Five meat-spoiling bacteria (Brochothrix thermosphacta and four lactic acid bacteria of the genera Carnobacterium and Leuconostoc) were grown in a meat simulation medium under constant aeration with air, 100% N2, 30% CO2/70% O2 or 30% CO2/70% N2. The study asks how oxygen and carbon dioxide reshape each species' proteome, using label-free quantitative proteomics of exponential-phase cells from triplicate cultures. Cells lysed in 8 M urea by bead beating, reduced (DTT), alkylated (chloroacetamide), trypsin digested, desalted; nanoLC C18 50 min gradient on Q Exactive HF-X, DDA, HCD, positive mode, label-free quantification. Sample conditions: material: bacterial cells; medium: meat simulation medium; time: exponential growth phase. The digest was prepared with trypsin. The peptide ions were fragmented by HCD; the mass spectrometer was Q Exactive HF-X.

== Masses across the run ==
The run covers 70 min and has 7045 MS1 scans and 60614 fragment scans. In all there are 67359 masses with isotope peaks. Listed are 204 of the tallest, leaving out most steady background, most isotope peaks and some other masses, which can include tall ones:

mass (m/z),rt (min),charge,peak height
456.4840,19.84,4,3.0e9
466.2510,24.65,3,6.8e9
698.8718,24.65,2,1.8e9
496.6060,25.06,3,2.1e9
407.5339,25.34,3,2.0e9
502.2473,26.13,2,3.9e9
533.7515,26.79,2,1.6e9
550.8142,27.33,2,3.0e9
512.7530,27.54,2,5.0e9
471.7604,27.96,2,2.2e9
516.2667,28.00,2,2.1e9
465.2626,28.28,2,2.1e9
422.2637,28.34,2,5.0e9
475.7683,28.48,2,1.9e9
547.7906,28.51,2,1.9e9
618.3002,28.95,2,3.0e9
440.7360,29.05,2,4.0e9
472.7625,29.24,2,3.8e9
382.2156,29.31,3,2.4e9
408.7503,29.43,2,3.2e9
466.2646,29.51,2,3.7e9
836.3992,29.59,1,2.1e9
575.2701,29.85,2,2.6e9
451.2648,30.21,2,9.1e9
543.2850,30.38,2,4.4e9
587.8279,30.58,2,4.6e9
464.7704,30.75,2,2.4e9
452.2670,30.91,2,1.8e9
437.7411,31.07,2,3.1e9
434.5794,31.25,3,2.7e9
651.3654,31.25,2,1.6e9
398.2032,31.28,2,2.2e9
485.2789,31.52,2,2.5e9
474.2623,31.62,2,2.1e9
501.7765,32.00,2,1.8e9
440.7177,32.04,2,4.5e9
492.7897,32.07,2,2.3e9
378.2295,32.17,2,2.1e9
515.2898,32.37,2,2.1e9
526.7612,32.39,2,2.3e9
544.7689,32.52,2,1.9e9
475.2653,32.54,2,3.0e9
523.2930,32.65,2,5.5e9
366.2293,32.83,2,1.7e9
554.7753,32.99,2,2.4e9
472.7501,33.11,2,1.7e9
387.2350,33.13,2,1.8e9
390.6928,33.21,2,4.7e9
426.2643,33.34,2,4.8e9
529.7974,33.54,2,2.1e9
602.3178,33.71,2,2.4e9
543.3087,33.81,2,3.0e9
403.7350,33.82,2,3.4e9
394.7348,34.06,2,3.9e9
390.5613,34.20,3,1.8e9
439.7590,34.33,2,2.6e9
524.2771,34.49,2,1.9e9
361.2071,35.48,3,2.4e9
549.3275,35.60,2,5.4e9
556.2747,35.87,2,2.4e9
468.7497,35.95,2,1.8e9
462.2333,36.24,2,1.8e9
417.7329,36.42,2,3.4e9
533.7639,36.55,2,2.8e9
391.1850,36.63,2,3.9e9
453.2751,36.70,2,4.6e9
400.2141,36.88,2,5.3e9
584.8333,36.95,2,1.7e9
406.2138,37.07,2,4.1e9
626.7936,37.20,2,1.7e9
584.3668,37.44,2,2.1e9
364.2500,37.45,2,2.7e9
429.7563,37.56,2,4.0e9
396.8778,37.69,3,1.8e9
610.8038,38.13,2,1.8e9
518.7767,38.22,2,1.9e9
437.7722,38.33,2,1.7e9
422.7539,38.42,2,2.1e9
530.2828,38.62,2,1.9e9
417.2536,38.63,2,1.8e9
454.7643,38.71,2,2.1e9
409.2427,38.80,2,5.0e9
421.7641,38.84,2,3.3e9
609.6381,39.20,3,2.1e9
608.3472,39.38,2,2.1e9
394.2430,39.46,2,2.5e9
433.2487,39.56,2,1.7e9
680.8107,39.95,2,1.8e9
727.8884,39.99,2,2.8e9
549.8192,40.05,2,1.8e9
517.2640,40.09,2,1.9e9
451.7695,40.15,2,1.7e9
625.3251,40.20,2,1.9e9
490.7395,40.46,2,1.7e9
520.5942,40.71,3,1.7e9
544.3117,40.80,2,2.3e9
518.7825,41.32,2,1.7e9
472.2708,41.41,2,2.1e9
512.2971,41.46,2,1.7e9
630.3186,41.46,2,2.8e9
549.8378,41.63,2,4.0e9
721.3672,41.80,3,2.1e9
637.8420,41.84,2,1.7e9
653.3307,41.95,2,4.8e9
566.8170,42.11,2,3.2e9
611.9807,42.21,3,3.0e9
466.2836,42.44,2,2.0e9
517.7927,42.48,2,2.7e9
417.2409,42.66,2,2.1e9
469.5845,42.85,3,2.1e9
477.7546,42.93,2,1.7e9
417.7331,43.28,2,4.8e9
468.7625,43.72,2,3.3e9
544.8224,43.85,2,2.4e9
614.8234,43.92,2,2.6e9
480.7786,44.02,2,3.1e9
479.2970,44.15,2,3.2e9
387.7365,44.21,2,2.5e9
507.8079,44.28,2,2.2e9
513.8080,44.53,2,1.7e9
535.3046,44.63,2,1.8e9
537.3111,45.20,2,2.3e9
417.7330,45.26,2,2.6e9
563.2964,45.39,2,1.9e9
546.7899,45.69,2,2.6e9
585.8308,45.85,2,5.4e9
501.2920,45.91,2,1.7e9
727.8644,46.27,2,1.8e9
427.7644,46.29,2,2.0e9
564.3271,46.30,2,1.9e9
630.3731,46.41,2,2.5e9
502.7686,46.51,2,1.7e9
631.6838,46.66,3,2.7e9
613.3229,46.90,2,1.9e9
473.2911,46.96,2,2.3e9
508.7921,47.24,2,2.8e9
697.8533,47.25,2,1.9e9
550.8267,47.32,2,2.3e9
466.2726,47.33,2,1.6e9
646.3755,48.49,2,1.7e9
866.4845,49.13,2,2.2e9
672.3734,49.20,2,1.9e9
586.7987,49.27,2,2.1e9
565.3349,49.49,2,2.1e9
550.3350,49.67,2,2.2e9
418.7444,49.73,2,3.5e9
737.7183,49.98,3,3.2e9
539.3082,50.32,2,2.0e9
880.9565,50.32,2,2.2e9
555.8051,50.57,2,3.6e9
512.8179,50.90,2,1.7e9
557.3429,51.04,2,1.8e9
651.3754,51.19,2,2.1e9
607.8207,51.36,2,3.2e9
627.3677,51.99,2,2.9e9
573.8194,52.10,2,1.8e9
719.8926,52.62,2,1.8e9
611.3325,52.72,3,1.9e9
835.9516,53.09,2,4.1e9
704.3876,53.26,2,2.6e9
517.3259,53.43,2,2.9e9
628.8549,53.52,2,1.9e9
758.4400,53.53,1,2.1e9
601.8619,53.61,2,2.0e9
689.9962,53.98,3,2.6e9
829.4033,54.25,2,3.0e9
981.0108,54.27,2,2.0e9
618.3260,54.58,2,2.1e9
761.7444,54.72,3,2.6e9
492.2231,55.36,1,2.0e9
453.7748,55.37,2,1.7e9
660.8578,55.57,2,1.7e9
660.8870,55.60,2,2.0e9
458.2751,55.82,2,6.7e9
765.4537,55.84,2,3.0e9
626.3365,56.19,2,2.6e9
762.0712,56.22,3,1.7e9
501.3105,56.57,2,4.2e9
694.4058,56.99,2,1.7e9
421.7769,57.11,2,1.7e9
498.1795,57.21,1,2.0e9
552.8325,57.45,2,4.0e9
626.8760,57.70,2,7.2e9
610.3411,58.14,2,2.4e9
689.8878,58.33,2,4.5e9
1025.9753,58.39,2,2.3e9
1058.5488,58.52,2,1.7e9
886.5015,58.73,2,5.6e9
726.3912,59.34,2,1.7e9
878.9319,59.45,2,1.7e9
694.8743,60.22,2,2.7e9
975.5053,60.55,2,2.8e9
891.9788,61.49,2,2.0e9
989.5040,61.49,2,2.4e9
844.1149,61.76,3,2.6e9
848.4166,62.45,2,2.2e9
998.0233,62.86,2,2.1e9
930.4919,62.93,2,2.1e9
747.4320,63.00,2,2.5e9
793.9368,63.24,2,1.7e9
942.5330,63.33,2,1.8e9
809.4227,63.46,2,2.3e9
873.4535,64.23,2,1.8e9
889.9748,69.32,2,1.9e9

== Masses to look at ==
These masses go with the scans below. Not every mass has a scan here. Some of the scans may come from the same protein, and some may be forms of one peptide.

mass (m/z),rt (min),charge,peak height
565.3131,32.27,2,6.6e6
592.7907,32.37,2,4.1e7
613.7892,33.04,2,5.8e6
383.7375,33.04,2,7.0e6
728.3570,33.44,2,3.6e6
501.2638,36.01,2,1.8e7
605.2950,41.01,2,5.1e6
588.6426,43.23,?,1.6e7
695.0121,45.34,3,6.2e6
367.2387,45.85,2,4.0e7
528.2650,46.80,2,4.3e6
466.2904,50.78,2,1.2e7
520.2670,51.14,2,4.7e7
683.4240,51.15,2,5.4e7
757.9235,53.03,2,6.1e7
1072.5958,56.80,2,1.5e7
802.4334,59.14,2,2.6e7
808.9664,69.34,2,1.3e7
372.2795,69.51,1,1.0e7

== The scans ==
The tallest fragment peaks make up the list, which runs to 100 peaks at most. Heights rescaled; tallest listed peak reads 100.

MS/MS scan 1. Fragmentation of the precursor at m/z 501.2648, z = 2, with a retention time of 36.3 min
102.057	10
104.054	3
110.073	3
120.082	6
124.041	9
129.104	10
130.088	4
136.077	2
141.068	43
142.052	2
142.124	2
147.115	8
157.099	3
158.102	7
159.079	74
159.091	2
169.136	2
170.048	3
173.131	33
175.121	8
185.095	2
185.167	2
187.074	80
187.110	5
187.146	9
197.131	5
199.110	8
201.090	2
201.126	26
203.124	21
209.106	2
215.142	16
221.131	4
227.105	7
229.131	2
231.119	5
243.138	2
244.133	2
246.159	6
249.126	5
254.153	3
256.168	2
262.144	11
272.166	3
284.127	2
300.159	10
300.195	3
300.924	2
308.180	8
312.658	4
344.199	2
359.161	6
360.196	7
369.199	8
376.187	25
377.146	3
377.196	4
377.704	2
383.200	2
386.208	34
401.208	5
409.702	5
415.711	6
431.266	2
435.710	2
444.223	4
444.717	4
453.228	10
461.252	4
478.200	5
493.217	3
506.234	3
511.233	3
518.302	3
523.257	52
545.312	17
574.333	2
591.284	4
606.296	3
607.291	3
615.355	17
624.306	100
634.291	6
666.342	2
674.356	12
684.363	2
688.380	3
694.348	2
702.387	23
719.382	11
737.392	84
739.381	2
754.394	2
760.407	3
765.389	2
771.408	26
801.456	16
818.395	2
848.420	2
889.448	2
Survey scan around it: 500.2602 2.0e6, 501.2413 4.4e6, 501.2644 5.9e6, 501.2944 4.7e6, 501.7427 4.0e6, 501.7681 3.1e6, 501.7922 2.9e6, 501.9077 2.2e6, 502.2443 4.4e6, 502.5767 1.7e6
Peptide call: MVPEGIEAR
ID confidence: probable
Source protein: IMP dehydrogenase (C122C_1842, A0A9Q3XUS3)
Peaks accounted for:
mz,ion
175.12,y1
246.16,y2
545.31,y5
674.36,y6
771.41,y7
386.21,y7^2+
231.12,b2
229.13,y2-17
203.12,a2
102.06,Imm-E
104.05,Imm-M

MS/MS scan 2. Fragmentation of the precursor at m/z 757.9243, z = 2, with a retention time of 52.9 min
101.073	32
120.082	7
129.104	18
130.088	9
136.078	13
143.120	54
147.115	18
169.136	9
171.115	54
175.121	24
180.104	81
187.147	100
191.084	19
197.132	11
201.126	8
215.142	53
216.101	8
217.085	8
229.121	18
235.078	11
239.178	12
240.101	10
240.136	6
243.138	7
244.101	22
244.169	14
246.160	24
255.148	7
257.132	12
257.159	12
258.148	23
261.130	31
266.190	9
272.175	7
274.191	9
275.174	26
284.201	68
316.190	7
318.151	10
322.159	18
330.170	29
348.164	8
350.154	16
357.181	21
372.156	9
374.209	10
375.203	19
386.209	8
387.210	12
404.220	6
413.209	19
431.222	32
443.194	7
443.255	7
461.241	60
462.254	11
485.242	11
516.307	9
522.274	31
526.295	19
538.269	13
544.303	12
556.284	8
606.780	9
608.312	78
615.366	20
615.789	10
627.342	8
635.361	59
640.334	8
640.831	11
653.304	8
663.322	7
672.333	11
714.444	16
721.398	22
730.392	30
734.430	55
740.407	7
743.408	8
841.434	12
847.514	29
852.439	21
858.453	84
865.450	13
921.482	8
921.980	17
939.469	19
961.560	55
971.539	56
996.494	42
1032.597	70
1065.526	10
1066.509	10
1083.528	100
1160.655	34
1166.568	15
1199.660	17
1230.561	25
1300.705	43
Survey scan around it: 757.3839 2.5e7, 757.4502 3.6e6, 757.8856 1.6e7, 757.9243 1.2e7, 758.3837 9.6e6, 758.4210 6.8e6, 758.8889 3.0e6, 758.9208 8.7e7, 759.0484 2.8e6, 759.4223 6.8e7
Peptide call: TITDLIQDNNIVR
ID confidence: confident
Source protein: IMP dehydrogenase (C122C_1842, A0A9Q3XUS3)
Peaks accounted for:
mz,ion
175.12,y1
274.19,y2
615.37,y5
730.39,y6
858.45,y7
971.54,y8
1199.66,y10
1300.71,y11
215.14,b2
316.19,b3
431.22,b4
544.30,b5
841.43,y7-17
197.13,b2-18
413.21,b4-18
526.30,b5-18
187.15,a2
516.31,a5
330.17,internal ITD
443.26,internal ITDL
101.07,Imm-Q
Apparently also in the isolation window: IDQQANLVLFEAR/2 at m/z 758.92, with b2 229.12, y2 246.16, b3 357.18, y3 375.20, b4 485.24, y4 522.27, b5 556.28, y5 635.36, y6 734.43, y7 847.51, y8 961.56, y9 1032.60, y10 1160.66

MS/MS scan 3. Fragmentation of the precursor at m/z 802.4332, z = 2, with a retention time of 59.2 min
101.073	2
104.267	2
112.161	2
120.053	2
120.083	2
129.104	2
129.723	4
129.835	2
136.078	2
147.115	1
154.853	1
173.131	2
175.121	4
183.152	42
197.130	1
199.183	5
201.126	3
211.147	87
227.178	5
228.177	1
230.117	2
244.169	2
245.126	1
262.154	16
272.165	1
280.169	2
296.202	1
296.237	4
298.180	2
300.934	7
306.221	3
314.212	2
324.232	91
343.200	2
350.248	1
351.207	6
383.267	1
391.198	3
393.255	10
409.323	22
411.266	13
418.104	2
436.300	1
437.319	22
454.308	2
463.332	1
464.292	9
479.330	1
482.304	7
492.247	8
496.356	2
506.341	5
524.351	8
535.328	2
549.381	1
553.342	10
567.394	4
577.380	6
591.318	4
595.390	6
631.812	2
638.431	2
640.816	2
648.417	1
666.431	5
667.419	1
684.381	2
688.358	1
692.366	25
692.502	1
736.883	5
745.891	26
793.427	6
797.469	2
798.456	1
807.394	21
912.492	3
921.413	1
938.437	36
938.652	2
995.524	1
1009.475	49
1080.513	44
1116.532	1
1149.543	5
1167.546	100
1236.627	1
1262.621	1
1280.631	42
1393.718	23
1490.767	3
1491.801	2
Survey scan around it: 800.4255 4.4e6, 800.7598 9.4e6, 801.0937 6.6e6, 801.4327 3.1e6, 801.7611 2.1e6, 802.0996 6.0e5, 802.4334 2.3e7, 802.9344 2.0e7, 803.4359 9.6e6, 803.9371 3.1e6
Peptide call: LPLLSAAMDTVTESR
ID confidence: confident
Source protein: IMP dehydrogenase (C122C_1842, A0A9Q3XUS3)
Peaks accounted for:
mz,ion
175.12,y1
262.15,y2
391.20,y3
492.25,y4
591.32,y5
692.37,y6
807.39,y7
938.44,y8
1009.48,y9
1080.51,y10
1167.55,y11
1280.63,y12
640.82,y12^2+
1393.72,y13
1490.77,y14
745.89,y14^2+
211.15,b2
324.23,b3
437.32,b4
524.35,b5
595.39,b6
666.43,b7
797.47,b8
912.49,b9
245.13,y2-17
921.41,y8-17
1149.54,y11-18
1262.62,y12-18
631.81,y12-18^2+
688.36,y13-18^2+
736.88,y14-18^2+
306.22,b3-18
506.34,b5-18
577.38,b6-18
648.42,b7-18
183.15,a2
296.24,a3
409.32,a4
496.36,a5
567.39,a6
638.43,a7
793.43,prec-18^2+
173.13,internal LS-28
199.18,internal LL-28
201.13,internal LS
227.18,internal LL
230.12,internal SAA
272.17,internal LSA
296.20,internal LLS-18
314.21,internal LLS
343.20,internal LSAA
411.27,internal PLLS
482.30,internal PLLSA
553.34,internal PLLSAA

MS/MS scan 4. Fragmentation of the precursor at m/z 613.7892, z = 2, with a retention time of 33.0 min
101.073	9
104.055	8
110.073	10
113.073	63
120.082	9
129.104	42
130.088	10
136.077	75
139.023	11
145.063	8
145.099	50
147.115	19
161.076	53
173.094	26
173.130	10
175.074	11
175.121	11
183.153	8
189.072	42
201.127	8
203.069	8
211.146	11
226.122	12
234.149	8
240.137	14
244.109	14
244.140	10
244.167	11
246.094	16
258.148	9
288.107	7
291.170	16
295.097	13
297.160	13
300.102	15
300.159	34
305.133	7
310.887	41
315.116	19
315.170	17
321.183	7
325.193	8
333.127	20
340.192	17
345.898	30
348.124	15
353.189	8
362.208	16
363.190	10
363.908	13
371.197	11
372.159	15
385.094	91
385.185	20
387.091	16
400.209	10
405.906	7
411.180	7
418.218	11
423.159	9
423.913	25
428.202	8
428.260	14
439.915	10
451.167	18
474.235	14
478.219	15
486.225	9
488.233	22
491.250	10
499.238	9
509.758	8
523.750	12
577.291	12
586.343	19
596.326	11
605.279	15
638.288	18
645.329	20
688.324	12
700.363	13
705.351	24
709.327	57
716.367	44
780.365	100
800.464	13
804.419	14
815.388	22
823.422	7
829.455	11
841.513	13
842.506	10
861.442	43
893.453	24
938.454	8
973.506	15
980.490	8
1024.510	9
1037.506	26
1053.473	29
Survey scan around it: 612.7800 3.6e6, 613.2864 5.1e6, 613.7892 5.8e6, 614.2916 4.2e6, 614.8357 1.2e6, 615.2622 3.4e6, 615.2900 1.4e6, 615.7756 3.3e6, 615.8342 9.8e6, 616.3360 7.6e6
Peptide call: GMGSIAAM[Oxidation]EAGSK selected as M+1
ID confidence: confident
Source protein: IMP dehydrogenase (C122C_1842, A0A9Q3XUS3)
Peaks accounted for:
mz,ion
147.12,y1
234.15,y2
291.17,y3
362.21,y4
491.25,y5
638.29,y6
709.33,y7
780.37,y8
893.45,y9
980.49,y10
1037.51,y11
189.07,b2
246.09,b3
333.13,b4
129.10,y1-18
130.09,y1-17
645.33,y7-64
716.37,y8-64
829.46,y9-64
973.51,y11-64
315.12,b4-18
428.20,b5-18
499.24,b6-18
161.08,a2
305.13,a4
240.14,internal GSI-18
258.15,internal GSI
348.12,internal AM[Oxidation]E
104.06,Imm-M

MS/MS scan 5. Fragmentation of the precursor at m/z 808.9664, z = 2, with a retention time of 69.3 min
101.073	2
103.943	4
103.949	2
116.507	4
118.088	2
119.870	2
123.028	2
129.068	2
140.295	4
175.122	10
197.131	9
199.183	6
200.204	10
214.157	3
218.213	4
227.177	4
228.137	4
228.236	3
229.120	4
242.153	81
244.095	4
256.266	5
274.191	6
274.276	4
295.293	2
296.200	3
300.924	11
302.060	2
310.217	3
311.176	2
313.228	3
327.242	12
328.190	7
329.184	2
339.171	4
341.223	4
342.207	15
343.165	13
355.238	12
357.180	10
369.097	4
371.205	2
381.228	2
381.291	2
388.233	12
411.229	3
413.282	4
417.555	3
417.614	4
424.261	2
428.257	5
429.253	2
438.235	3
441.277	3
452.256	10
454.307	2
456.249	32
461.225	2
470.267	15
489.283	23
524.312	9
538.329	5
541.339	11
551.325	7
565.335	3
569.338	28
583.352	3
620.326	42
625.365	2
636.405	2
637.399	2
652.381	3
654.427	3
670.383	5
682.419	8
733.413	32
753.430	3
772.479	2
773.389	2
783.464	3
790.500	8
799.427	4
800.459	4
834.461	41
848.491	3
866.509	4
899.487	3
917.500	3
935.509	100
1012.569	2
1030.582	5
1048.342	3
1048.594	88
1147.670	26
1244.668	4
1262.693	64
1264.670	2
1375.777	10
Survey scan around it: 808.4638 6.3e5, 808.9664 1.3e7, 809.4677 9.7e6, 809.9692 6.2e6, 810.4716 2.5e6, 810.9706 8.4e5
Peptide call: GALIDVLTTIMTNVR
ID confidence: confident
Source protein: IMP dehydrogenase (C122C_1842, A0A9Q3XUS3)
Peaks accounted for:
mz,ion
175.12,y1
274.19,y2
388.23,y3
489.28,y4
620.33,y5
733.41,y6
834.46,y7
935.51,y8
1048.59,y9
1147.67,y10
1262.69,y11
1375.78,y12
129.07,b2
242.15,b3
355.24,b4
470.27,b5
569.34,b6
682.42,b7
783.46,b8
371.21,y3-17
917.50,y8-18
1030.58,y9-18
565.34,y10-18^2+
452.26,b5-18
551.33,b6-18
866.51,b9-18
101.07,a2
214.16,a3
327.24,a4
541.34,a6
654.43,a7
800.46,prec-17^2+
199.18,internal LI-28
227.18,internal LI
229.12,internal ID
328.19,internal IDV
342.21,internal LID
441.28,internal LIDV

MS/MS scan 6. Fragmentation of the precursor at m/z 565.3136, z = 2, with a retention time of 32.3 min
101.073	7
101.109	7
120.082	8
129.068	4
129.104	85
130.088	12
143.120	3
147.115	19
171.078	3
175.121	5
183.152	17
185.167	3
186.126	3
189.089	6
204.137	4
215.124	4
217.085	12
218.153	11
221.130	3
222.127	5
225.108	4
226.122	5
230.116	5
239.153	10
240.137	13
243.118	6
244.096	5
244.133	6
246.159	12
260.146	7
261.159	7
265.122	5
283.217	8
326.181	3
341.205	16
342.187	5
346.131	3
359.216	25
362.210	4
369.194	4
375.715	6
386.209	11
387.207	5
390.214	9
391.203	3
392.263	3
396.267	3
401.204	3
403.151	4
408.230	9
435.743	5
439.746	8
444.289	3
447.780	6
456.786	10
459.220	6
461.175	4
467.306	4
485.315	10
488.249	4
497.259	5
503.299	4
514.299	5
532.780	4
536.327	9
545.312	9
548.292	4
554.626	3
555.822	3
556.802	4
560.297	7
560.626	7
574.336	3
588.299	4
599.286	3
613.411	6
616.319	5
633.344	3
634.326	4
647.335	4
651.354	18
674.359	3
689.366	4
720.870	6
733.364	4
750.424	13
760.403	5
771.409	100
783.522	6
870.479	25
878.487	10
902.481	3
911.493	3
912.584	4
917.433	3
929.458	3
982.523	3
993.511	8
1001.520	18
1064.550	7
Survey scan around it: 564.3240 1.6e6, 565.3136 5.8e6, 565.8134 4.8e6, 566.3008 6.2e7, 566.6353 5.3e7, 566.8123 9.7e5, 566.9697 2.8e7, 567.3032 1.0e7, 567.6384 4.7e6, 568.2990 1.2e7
Compared with scan 1, the neutral mass is about 128.10 Da heavier. Recurring here: scan 1's y1, y2, y5, y6, y7 and y7^2+. Moved by the same mass: scan 1's b2 to 359.22 (b3 here).
Peptide call: KMVPEGIEAR
ID confidence: confident
Source protein: IMP dehydrogenase (C122C_1842, A0A9Q3XUS3)
Peaks accounted for:
mz,ion
175.12,y1
246.16,y2
545.31,y5
674.36,y6
771.41,y7
386.21,y7^2+
870.48,y8
435.74,y8^2+
1001.52,y9
260.15,b2
359.22,b3
243.12,b2-17
341.21,b3-18
342.19,b3-17
101.11,a1
556.80,prec-17^2+
Apparently also in the isolation window: QKFTQADGAVDKFNK/3 at m/z 566.30, with y1 147.12, y2 261.16, y3 408.23, y4 536.33, b5 633.34, y5 651.35, y6 750.42, y8 878.49, y9 993.51, y10 1064.55

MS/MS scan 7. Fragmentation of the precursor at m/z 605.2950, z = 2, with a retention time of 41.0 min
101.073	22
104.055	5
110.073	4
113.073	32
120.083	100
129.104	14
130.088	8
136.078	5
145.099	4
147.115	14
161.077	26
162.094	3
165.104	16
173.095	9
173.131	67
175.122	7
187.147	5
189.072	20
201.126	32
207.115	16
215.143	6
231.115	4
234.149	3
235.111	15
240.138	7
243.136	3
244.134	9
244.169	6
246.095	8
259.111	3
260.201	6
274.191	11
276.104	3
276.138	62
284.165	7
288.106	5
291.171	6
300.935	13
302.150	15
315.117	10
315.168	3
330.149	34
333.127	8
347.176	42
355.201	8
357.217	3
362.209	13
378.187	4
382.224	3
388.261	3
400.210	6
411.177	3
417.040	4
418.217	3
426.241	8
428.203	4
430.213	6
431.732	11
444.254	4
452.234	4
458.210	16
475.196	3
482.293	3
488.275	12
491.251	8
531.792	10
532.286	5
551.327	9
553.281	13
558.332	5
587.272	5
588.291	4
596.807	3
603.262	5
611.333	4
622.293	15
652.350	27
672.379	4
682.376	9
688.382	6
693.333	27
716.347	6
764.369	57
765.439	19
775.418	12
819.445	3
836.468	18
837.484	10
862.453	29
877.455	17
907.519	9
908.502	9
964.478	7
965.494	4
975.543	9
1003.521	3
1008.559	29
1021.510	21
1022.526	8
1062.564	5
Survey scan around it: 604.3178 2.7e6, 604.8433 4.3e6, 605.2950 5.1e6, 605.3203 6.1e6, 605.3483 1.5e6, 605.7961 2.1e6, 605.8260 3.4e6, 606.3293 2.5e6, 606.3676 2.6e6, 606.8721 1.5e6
Peptide call: GMGSIAAMEAGSK
ID confidence: confident
Source protein: IMP dehydrogenase (C122C_1842, A0A9Q3XUS3)
Peaks accounted for:
mz,ion
147.12,y1
234.15,y2
291.17,y3
362.21,y4
491.25,y5
622.29,y6
693.33,y7
347.18,y7^2+
764.37,y8
877.46,y9
964.48,y10
1021.51,y11
189.07,b2
246.10,b3
333.13,b4
588.29,b7
129.10,y1-18
130.09,y1-17
315.12,b4-18
428.20,b5-18
161.08,a2
276.10,internal MGS
104.06,Imm-M
Apparently also in the isolation window: TVTAAIVTYNR/2 at m/z 604.84, with y1 175.12, b2 201.13, b5 444.25, y3 452.23, y4 553.28, y5 652.35, y6 765.44, y7 836.47, y9 1008.56

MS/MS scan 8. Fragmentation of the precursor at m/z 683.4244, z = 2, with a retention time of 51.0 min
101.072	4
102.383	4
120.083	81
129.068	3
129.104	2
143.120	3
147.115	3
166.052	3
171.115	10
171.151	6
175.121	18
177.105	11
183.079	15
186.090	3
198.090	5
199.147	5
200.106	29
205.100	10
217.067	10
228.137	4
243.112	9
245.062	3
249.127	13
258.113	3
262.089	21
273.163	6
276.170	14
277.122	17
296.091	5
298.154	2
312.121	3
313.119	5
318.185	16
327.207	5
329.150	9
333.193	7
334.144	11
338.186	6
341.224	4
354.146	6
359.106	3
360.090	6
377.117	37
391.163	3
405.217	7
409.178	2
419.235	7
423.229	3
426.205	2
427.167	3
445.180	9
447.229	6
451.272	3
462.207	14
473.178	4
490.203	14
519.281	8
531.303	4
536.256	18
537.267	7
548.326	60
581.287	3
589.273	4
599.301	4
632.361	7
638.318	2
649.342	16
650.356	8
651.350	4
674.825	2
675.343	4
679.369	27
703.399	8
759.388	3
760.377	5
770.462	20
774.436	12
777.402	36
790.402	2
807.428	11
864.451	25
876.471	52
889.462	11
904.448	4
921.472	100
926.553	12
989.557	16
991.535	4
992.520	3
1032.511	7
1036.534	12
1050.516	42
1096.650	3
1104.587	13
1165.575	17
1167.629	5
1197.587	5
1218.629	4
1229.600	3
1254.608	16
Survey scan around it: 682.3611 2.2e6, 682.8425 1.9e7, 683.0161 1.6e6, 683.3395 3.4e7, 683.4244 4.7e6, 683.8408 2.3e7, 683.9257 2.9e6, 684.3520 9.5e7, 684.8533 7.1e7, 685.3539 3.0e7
Peptide call: VVAGIGVPQISAVR
ID confidence: possible
Source protein: IMP dehydrogenase (C122C_1842, A0A9Q3XUS3), if the peptide is right
Peaks accounted for:
mz,ion
175.12,y1
770.46,y7
926.55,y9
199.15,b2
327.21,b4
171.15,a2
101.07,Imm-Q
Apparently also in the isolation window: LGFEGGQMPLYR/2 at m/z 684.35, with b2 171.12, b3 318.19, y2 338.19, b4 447.23, y3 451.27, y4 548.33, y5 679.37, y6 807.43, y7 864.45, y8 921.47, y9 1050.52, y10 1197.59, y11 1254.61

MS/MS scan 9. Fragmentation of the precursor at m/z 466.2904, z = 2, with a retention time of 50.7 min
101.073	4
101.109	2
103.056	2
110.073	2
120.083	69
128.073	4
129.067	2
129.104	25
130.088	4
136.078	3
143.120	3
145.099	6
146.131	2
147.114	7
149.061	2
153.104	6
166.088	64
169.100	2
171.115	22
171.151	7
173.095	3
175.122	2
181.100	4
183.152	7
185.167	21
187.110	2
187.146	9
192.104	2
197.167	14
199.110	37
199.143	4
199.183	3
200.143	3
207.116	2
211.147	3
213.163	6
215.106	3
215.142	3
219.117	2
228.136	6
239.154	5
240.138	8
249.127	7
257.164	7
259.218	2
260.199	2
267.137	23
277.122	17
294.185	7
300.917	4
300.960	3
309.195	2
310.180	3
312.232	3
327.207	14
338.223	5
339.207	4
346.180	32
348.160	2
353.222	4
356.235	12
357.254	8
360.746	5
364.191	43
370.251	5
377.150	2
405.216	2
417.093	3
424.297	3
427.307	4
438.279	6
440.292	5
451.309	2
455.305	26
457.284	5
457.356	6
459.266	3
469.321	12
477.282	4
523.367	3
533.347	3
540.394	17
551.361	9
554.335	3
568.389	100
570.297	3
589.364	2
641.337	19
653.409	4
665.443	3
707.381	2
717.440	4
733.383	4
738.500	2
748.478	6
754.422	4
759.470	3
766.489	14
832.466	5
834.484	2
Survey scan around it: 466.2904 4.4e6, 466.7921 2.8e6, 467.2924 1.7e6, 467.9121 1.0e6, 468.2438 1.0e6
Peptide call: KQVVIPTF
ID confidence: confident
Source protein: IMP dehydrogenase (C122C_1842, A0A9Q3XUS3)
Peaks accounted for:
mz,ion
166.09,y1
267.14,y2
364.19,y3
477.28,y4
257.16,b2
356.24,b3
455.31,b4
568.39,b5
665.44,b6
766.49,b7
249.13,y2-18
346.18,y3-18
459.27,y4-18
239.15,b2-18
240.14,b2-17
338.22,b3-18
339.21,b3-17
438.28,b4-17
551.36,b5-17
748.48,b7-18
101.11,a1
427.31,a4
540.39,a5
738.50,a7
457.28,prec-18^2+
171.12,internal PT-28
181.10,internal PT-18
183.15,internal IP-28
185.17,internal VI-28
199.11,internal PT
200.14,internal QV-28
211.15,internal IP
213.16,internal VI
228.14,internal QV
312.23,internal VVI
327.21,internal QVV
440.29,internal QVVI
101.07,Imm-Q
120.08,Imm-F

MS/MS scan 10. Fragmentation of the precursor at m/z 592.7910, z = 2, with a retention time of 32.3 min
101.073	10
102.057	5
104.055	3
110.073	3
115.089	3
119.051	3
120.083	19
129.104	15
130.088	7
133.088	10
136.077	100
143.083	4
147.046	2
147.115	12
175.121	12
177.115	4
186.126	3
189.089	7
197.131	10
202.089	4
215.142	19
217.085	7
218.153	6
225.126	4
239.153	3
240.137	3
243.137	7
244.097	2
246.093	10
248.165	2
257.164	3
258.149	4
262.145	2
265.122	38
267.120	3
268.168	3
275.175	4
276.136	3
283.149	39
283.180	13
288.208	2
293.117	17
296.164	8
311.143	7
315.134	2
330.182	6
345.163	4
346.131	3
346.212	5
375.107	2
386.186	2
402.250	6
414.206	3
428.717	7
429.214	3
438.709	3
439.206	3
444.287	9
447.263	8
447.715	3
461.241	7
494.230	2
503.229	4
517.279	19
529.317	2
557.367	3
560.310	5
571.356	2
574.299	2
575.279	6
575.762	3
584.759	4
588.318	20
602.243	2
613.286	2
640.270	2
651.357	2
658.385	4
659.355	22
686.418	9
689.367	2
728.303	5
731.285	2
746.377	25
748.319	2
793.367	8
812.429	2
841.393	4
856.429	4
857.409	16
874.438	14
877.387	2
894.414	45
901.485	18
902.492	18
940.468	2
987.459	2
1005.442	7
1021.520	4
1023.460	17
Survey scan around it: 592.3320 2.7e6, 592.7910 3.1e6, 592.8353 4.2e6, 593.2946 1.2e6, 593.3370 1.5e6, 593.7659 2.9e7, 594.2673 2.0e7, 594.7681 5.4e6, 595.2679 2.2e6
Peptide call: YFQGEVNEAK
ID confidence: confident
Source protein: IMP dehydrogenase (C122C_1842, A0A9Q3XUS3)
Peaks accounted for:
mz,ion
147.12,y1
218.15,y2
461.24,y4
560.31,y5
746.38,y7
874.44,y8
311.14,b2
439.21,b3
129.10,y1-18
130.09,y1-17
856.43,y8-18
857.41,y8-17
428.72,y8-18^2+
429.21,y8-17^2+
283.15,a2
315.13,internal QGE
414.21,internal QGEV
101.07,Imm-Q
102.06,Imm-E
120.08,Imm-F
136.08,Imm-Y

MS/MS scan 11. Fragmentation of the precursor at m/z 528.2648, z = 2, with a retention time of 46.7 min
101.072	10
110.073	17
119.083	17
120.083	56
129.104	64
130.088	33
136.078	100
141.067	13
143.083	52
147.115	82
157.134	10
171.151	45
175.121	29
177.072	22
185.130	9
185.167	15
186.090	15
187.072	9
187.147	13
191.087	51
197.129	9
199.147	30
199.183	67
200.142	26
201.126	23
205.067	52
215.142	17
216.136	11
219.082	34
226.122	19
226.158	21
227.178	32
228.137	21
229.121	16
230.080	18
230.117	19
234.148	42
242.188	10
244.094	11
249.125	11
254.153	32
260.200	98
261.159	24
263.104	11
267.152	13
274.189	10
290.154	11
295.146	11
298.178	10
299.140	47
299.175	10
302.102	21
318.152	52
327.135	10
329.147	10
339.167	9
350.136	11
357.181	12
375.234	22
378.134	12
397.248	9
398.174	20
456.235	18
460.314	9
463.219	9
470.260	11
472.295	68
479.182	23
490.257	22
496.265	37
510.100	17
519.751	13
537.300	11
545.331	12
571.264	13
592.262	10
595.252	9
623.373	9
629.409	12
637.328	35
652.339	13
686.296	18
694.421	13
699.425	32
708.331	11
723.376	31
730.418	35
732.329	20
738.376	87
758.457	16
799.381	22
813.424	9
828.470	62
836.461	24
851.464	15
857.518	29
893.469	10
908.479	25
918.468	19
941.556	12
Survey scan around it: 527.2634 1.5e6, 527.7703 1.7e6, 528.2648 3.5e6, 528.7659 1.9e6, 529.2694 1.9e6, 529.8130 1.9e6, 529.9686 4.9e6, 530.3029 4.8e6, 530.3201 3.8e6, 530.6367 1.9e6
Peptide call: M[Oxidation]GLTFDDIK
ID confidence: confident
Source protein: IMP dehydrogenase (C122C_1842, A0A9Q3XUS3)
Peaks accounted for:
mz,ion
147.12,y1
260.20,y2
490.26,y4
637.33,y5
738.38,y6
851.46,y7
908.48,y8
205.07,b2
318.15,b3
129.10,y1-18
130.09,y1-17
242.19,y2-18
141.07,b2-64
254.15,b3-64
732.33,b7-64
177.07,a2
290.15,a3
496.27,prec-64^2+
519.75,prec-17^2+
378.13,internal FDD
479.18,internal TFDD
120.08,Imm-F
Apparently also in the isolation window: ILENIPLSR/2 at m/z 527.82, with y1 175.12, b2 227.18, y4 472.30, y6 699.43, y7 828.47, y8 941.56

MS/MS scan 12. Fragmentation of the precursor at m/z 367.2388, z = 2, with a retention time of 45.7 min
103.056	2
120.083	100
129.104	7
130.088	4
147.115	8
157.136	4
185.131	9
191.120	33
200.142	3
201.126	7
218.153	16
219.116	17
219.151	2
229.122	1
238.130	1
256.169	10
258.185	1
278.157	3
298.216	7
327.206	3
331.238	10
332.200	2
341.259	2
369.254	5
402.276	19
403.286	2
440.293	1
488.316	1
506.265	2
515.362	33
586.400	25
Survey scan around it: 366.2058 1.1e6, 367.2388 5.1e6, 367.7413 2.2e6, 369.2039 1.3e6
Peptide call: FAIALAK
ID confidence: confident
Source protein: IMP dehydrogenase (C122C_1842, A0A9Q3XUS3)
Peaks accounted for:
mz,ion
147.12,y1
218.15,y2
331.24,y3
402.28,y4
515.36,y5
258.19,y5^2+
586.40,y6
219.12,b2
332.20,b3
129.10,y1-18
130.09,y1-17
200.14,y2-18
201.13,y2-17
191.12,a2
157.14,internal AI-28
185.13,internal AI
256.17,internal AIA
298.22,internal IAL
369.25,internal AIAL
120.08,Imm-F

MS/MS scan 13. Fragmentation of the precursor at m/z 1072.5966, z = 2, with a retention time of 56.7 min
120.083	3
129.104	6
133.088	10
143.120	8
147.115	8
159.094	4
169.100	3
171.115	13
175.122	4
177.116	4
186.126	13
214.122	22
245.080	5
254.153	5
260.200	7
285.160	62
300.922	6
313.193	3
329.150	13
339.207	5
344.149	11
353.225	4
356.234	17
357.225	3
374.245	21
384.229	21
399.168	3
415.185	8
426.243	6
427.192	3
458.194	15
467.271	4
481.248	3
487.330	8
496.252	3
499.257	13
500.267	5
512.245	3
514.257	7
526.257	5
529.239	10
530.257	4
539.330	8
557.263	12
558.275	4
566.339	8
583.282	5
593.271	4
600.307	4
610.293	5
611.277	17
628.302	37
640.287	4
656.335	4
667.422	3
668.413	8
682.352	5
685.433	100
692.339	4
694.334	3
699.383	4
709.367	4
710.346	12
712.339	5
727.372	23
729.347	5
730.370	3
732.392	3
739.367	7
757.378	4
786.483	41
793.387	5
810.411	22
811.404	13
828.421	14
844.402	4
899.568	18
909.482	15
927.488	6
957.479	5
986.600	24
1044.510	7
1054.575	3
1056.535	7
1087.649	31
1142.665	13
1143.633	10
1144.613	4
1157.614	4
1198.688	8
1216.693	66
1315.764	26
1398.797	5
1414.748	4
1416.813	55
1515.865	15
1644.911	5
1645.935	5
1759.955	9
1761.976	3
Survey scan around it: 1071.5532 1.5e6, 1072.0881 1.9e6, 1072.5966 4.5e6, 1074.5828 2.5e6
Peptide call: AVNVDEVTVETSLTPTLNLK selected as M+1
ID confidence: confident
Source protein: IMP dehydrogenase (C122C_1842, A0A9Q3XUS3)
Peaks accounted for:
mz,ion
147.12,y1
260.20,y2
374.25,y3
487.33,y4
685.43,y6
786.48,y7
899.57,y8
986.60,y9
1087.65,y10
1216.69,y11
1315.76,y12
1416.81,y13
1759.96,y16
171.12,b2
285.16,b3
384.23,b4
499.26,b5
628.30,b6
727.37,b7
828.42,b8
927.49,b9
1056.54,b10
129.10,y1-18
356.23,y3-18
667.42,y6-18
668.41,y6-17
1198.69,y11-18
1398.80,y13-18
481.25,b5-18
610.29,b6-18
611.28,b6-17
709.37,b7-18
710.35,b7-17
810.41,b8-18
909.48,b9-18
143.12,a2
600.31,a6
186.13,internal VN-28
214.12,internal VN
245.08,internal DE
313.19,internal VNV
329.15,internal NVD
344.15,internal VDE
426.24,internal PTLN
458.19,internal NVDE
539.33,internal PTLNL

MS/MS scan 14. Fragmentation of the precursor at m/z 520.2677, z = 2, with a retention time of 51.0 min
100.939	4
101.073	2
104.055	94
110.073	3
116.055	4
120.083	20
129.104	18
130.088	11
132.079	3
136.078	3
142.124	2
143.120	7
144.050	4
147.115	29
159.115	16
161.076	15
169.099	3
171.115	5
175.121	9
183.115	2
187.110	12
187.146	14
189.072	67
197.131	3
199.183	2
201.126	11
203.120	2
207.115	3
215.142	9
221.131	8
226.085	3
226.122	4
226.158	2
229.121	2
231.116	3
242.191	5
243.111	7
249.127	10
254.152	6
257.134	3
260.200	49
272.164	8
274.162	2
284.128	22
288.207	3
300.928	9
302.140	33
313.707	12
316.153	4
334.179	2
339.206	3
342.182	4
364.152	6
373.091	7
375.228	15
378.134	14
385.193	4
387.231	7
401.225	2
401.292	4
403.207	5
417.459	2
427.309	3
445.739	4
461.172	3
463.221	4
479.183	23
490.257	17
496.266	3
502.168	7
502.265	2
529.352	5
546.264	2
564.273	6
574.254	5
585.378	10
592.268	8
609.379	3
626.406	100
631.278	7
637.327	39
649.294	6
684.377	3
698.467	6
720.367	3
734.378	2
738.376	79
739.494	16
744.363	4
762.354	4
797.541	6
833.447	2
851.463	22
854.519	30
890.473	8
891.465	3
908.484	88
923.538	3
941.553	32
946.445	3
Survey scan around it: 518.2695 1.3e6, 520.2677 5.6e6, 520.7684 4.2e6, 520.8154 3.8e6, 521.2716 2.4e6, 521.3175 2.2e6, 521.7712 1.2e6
Compared with scan 11, the neutral mass is about 15.99 Da lighter. Shared peaks include that scan's y1, y2, y4, y5, y6, y7 and y8. Shifted by that mass: that scan's b2 to 189.07.
Peptide call: MGLTFDDIK
ID confidence: confident
Source protein: IMP dehydrogenase (C122C_1842, A0A9Q3XUS3)
Peaks accounted for:
mz,ion
147.12,y1
260.20,y2
375.23,y3
490.26,y4
637.33,y5
738.38,y6
851.46,y7
908.48,y8
189.07,b2
403.21,b4
129.10,y1-18
130.09,y1-17
242.19,y2-18
720.37,y6-18
833.45,y7-18
890.47,y8-18
891.47,y8-17
445.74,y8-18^2+
385.19,b4-18
161.08,a2
274.16,a3
143.12,internal GL-28
171.12,internal GL
187.15,internal LT-28
197.13,internal LT-18
201.13,internal DI-28
215.14,internal LT
221.13,internal TF-28
229.12,internal DI
231.12,internal TF-18
249.13,internal TF
254.15,internal GLT-18
272.16,internal GLT
364.15,internal TFD
378.13,internal FDD
479.18,internal TFDD
104.06,Imm-M
120.08,Imm-F

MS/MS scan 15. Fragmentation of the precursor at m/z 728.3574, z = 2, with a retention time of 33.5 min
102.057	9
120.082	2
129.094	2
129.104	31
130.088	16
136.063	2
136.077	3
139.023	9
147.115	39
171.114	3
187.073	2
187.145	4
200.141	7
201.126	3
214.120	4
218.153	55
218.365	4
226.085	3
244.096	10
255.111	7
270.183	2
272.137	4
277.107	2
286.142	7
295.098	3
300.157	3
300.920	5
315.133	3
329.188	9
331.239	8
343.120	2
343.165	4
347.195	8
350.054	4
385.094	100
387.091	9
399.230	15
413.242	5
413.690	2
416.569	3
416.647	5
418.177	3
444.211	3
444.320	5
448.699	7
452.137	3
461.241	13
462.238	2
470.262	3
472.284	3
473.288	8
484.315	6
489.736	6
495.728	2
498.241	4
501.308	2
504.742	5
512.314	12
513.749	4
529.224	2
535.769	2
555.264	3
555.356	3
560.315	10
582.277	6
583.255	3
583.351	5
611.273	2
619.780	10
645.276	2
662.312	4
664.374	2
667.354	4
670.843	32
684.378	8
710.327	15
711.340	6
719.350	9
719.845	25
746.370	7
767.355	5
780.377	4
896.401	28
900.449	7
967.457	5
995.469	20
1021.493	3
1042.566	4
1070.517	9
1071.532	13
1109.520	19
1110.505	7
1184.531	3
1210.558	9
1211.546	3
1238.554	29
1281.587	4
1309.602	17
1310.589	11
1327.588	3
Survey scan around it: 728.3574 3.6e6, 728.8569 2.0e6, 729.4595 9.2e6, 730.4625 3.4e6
Compared with scan 10, this peptide measures about 271.13 Da heavier. The peaks in common include that scan's y1, y2, y4, y5 and y7. Moved by the same mass: that scan's b2 to 582.28 (b4 here), b3 to 710.33 (b5 here).
Peptide call: DRYFQGEVNEAK
ID confidence: confident
Source protein: IMP dehydrogenase (C122C_1842, A0A9Q3XUS3)
Peaks accounted for:
mz,ion
147.12,y1
218.15,y2
347.20,y3
461.24,y4
560.32,y5
746.37,y7
1021.49,y9
670.84,y11^2+
272.14,b2
582.28,b4
710.33,b5
767.36,b6
896.40,b7
448.70,b7^2+
995.47,b8
498.24,b8^2+
1109.52,b9
555.26,b9^2+
1238.55,b10
619.78,b10^2+
1309.60,b11
129.10,y1-18
130.09,y1-17
200.14,y2-18
201.13,y2-17
329.19,y3-18
444.21,y4-17
662.31,y11-17^2+
255.11,b2-17
418.18,b3-17
611.27,b10-17^2+
1210.56,a10
719.35,prec-18^2+
719.85,prec-17^2+
187.07,internal GE
214.12,internal VN
226.09,internal NE-18
244.10,internal NE
286.14,internal GEV
315.13,internal QGE
343.17,internal EVN
102.06,Imm-E
120.08,Imm-F
136.08,Imm-Y

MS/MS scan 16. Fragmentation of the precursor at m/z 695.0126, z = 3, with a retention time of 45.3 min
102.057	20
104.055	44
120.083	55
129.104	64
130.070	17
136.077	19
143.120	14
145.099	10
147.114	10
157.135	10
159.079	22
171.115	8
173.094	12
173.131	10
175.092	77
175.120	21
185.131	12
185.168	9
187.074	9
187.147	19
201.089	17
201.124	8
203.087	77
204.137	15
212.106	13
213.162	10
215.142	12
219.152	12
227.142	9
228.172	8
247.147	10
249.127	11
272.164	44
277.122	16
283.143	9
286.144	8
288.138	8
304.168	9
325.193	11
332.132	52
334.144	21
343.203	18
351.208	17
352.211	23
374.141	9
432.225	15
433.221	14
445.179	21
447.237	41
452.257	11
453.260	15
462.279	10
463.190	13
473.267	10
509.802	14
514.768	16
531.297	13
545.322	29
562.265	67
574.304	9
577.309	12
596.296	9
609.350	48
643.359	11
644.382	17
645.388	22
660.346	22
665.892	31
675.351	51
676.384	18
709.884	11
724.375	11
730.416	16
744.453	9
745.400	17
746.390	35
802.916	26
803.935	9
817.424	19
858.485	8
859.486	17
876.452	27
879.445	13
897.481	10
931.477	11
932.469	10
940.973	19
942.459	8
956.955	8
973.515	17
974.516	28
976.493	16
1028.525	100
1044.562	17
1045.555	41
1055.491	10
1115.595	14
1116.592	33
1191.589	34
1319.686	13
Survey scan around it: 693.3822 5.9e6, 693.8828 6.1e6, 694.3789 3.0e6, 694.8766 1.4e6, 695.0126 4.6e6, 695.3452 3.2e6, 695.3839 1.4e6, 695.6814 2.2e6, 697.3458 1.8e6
Peptide call: MAEFDAVKYPNAAIDSQGR
ID confidence: confident
Source protein: IMP dehydrogenase (C122C_1842, A0A9Q3XUS3)
Peaks accounted for:
mz,ion
175.12,y1
447.24,y4
562.27,y5
675.35,y6
746.39,y7
817.42,y8
931.48,y9
1028.53,y10
514.77,y10^2+
1191.59,y11
596.30,y11^2+
1319.69,y12
660.35,y12^2+
709.88,y13^2+
745.40,y14^2+
802.92,y15^2+
876.45,y16^2+
940.97,y17^2+
976.49,y18^2+
203.09,b2
332.13,b3
1055.49,b9
175.09,a2
143.12,internal AV-28
157.14,internal AI-28
159.08,internal DA-28
171.12,internal AV
173.09,internal AE-28
185.13,internal AI
187.07,internal DA
201.09,internal AE
212.11,internal PN
228.17,internal VK
249.13,internal EF-28
277.12,internal EF
283.14,internal PNA
286.14,internal DAV
334.14,internal FDA
462.28,internal AVKY
463.19,internal AEFD
102.06,Imm-E
104.06,Imm-M
120.08,Imm-F
136.08,Imm-Y

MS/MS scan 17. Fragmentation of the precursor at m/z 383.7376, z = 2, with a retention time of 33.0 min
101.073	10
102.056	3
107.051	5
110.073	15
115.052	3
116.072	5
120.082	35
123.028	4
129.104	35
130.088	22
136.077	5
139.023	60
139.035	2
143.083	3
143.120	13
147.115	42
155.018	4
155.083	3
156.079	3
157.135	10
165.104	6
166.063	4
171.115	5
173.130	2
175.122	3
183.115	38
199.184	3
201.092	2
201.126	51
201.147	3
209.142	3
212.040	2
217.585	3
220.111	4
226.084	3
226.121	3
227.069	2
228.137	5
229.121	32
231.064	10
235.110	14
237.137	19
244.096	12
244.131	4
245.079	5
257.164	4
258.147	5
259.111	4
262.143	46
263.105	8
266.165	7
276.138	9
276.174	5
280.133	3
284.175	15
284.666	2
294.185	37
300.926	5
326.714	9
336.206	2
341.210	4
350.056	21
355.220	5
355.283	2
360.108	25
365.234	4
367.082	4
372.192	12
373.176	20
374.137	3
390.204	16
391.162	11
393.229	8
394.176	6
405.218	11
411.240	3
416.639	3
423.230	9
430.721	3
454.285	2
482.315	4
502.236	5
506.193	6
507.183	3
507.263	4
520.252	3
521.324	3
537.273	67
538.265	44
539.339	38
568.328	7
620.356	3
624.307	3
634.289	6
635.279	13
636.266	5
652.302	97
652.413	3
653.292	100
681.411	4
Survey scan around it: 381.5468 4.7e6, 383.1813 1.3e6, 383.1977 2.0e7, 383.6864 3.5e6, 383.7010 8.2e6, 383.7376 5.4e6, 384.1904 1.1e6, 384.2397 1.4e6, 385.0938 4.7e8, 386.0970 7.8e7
Peptide call: GGLGVVHK
ID confidence: probable
Source protein: IMP dehydrogenase (C122C_1842, A0A9Q3XUS3)
Peaks accounted for:
mz,ion
147.12,y1
284.18,y2
482.32,y4
539.34,y5
326.71,y6^2+
115.05,b2
228.14,b3
620.36,b7
129.10,y1-18
130.09,y1-17
266.17,y2-18
365.23,y3-18
110.07,Imm-H

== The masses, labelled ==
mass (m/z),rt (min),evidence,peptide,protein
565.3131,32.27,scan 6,KMVPEGIEAR,IMP dehydrogenase (A0A9Q3XUS3)
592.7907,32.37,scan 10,YFQGEVNEAK,IMP dehydrogenase (A0A9Q3XUS3)
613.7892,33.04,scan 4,GMGSIAAM[Oxidation]EAGSK selected as M+1,IMP dehydrogenase (A0A9Q3XUS3)
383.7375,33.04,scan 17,GGLGVVHK,IMP dehydrogenase (A0A9Q3XUS3)
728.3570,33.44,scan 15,DRYFQGEVNEAK,IMP dehydrogenase (A0A9Q3XUS3)
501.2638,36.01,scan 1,MVPEGIEAR,IMP dehydrogenase (A0A9Q3XUS3)
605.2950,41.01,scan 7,GMGSIAAMEAGSK,IMP dehydrogenase (A0A9Q3XUS3)
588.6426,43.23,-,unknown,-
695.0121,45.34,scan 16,MAEFDAVKYPNAAIDSQGR,IMP dehydrogenase (A0A9Q3XUS3)
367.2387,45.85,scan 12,FAIALAK,IMP dehydrogenase (A0A9Q3XUS3)
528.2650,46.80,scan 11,M[Oxidation]GLTFDDIK,IMP dehydrogenase (A0A9Q3XUS3)
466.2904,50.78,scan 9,KQVVIPTF,IMP dehydrogenase (A0A9Q3XUS3)
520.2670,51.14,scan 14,MGLTFDDIK,IMP dehydrogenase (A0A9Q3XUS3)
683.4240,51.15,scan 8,VVAGIGVPQISAVR (only a guess),"IMP dehydrogenase (A0A9Q3XUS3), if the peptide is right"
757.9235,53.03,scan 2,TITDLIQDNNIVR,IMP dehydrogenase (A0A9Q3XUS3)
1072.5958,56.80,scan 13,AVNVDEVTVETSLTPTLNLK selected as M+1,IMP dehydrogenase (A0A9Q3XUS3)
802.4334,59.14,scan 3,LPLLSAAMDTVTESR,IMP dehydrogenase (A0A9Q3XUS3)
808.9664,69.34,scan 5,GALIDVLTTIMTNVR,IMP dehydrogenase (A0A9Q3XUS3)
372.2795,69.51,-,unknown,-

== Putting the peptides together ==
- Scans 1, 2, 3, 4, 5, 6, 7, 9, 10, 11, 12, 13, 14, 15, 16 and 17: 14 peptides of IMP dehydrogenase (C122C_1842, A0A9Q3XUS3). These scans cover residues 22-30, 38-79, 81-88, 104-122, 292-326, 331-345, 355-367 and 383-390 of its 390 residues. Scan 8 may belong here too.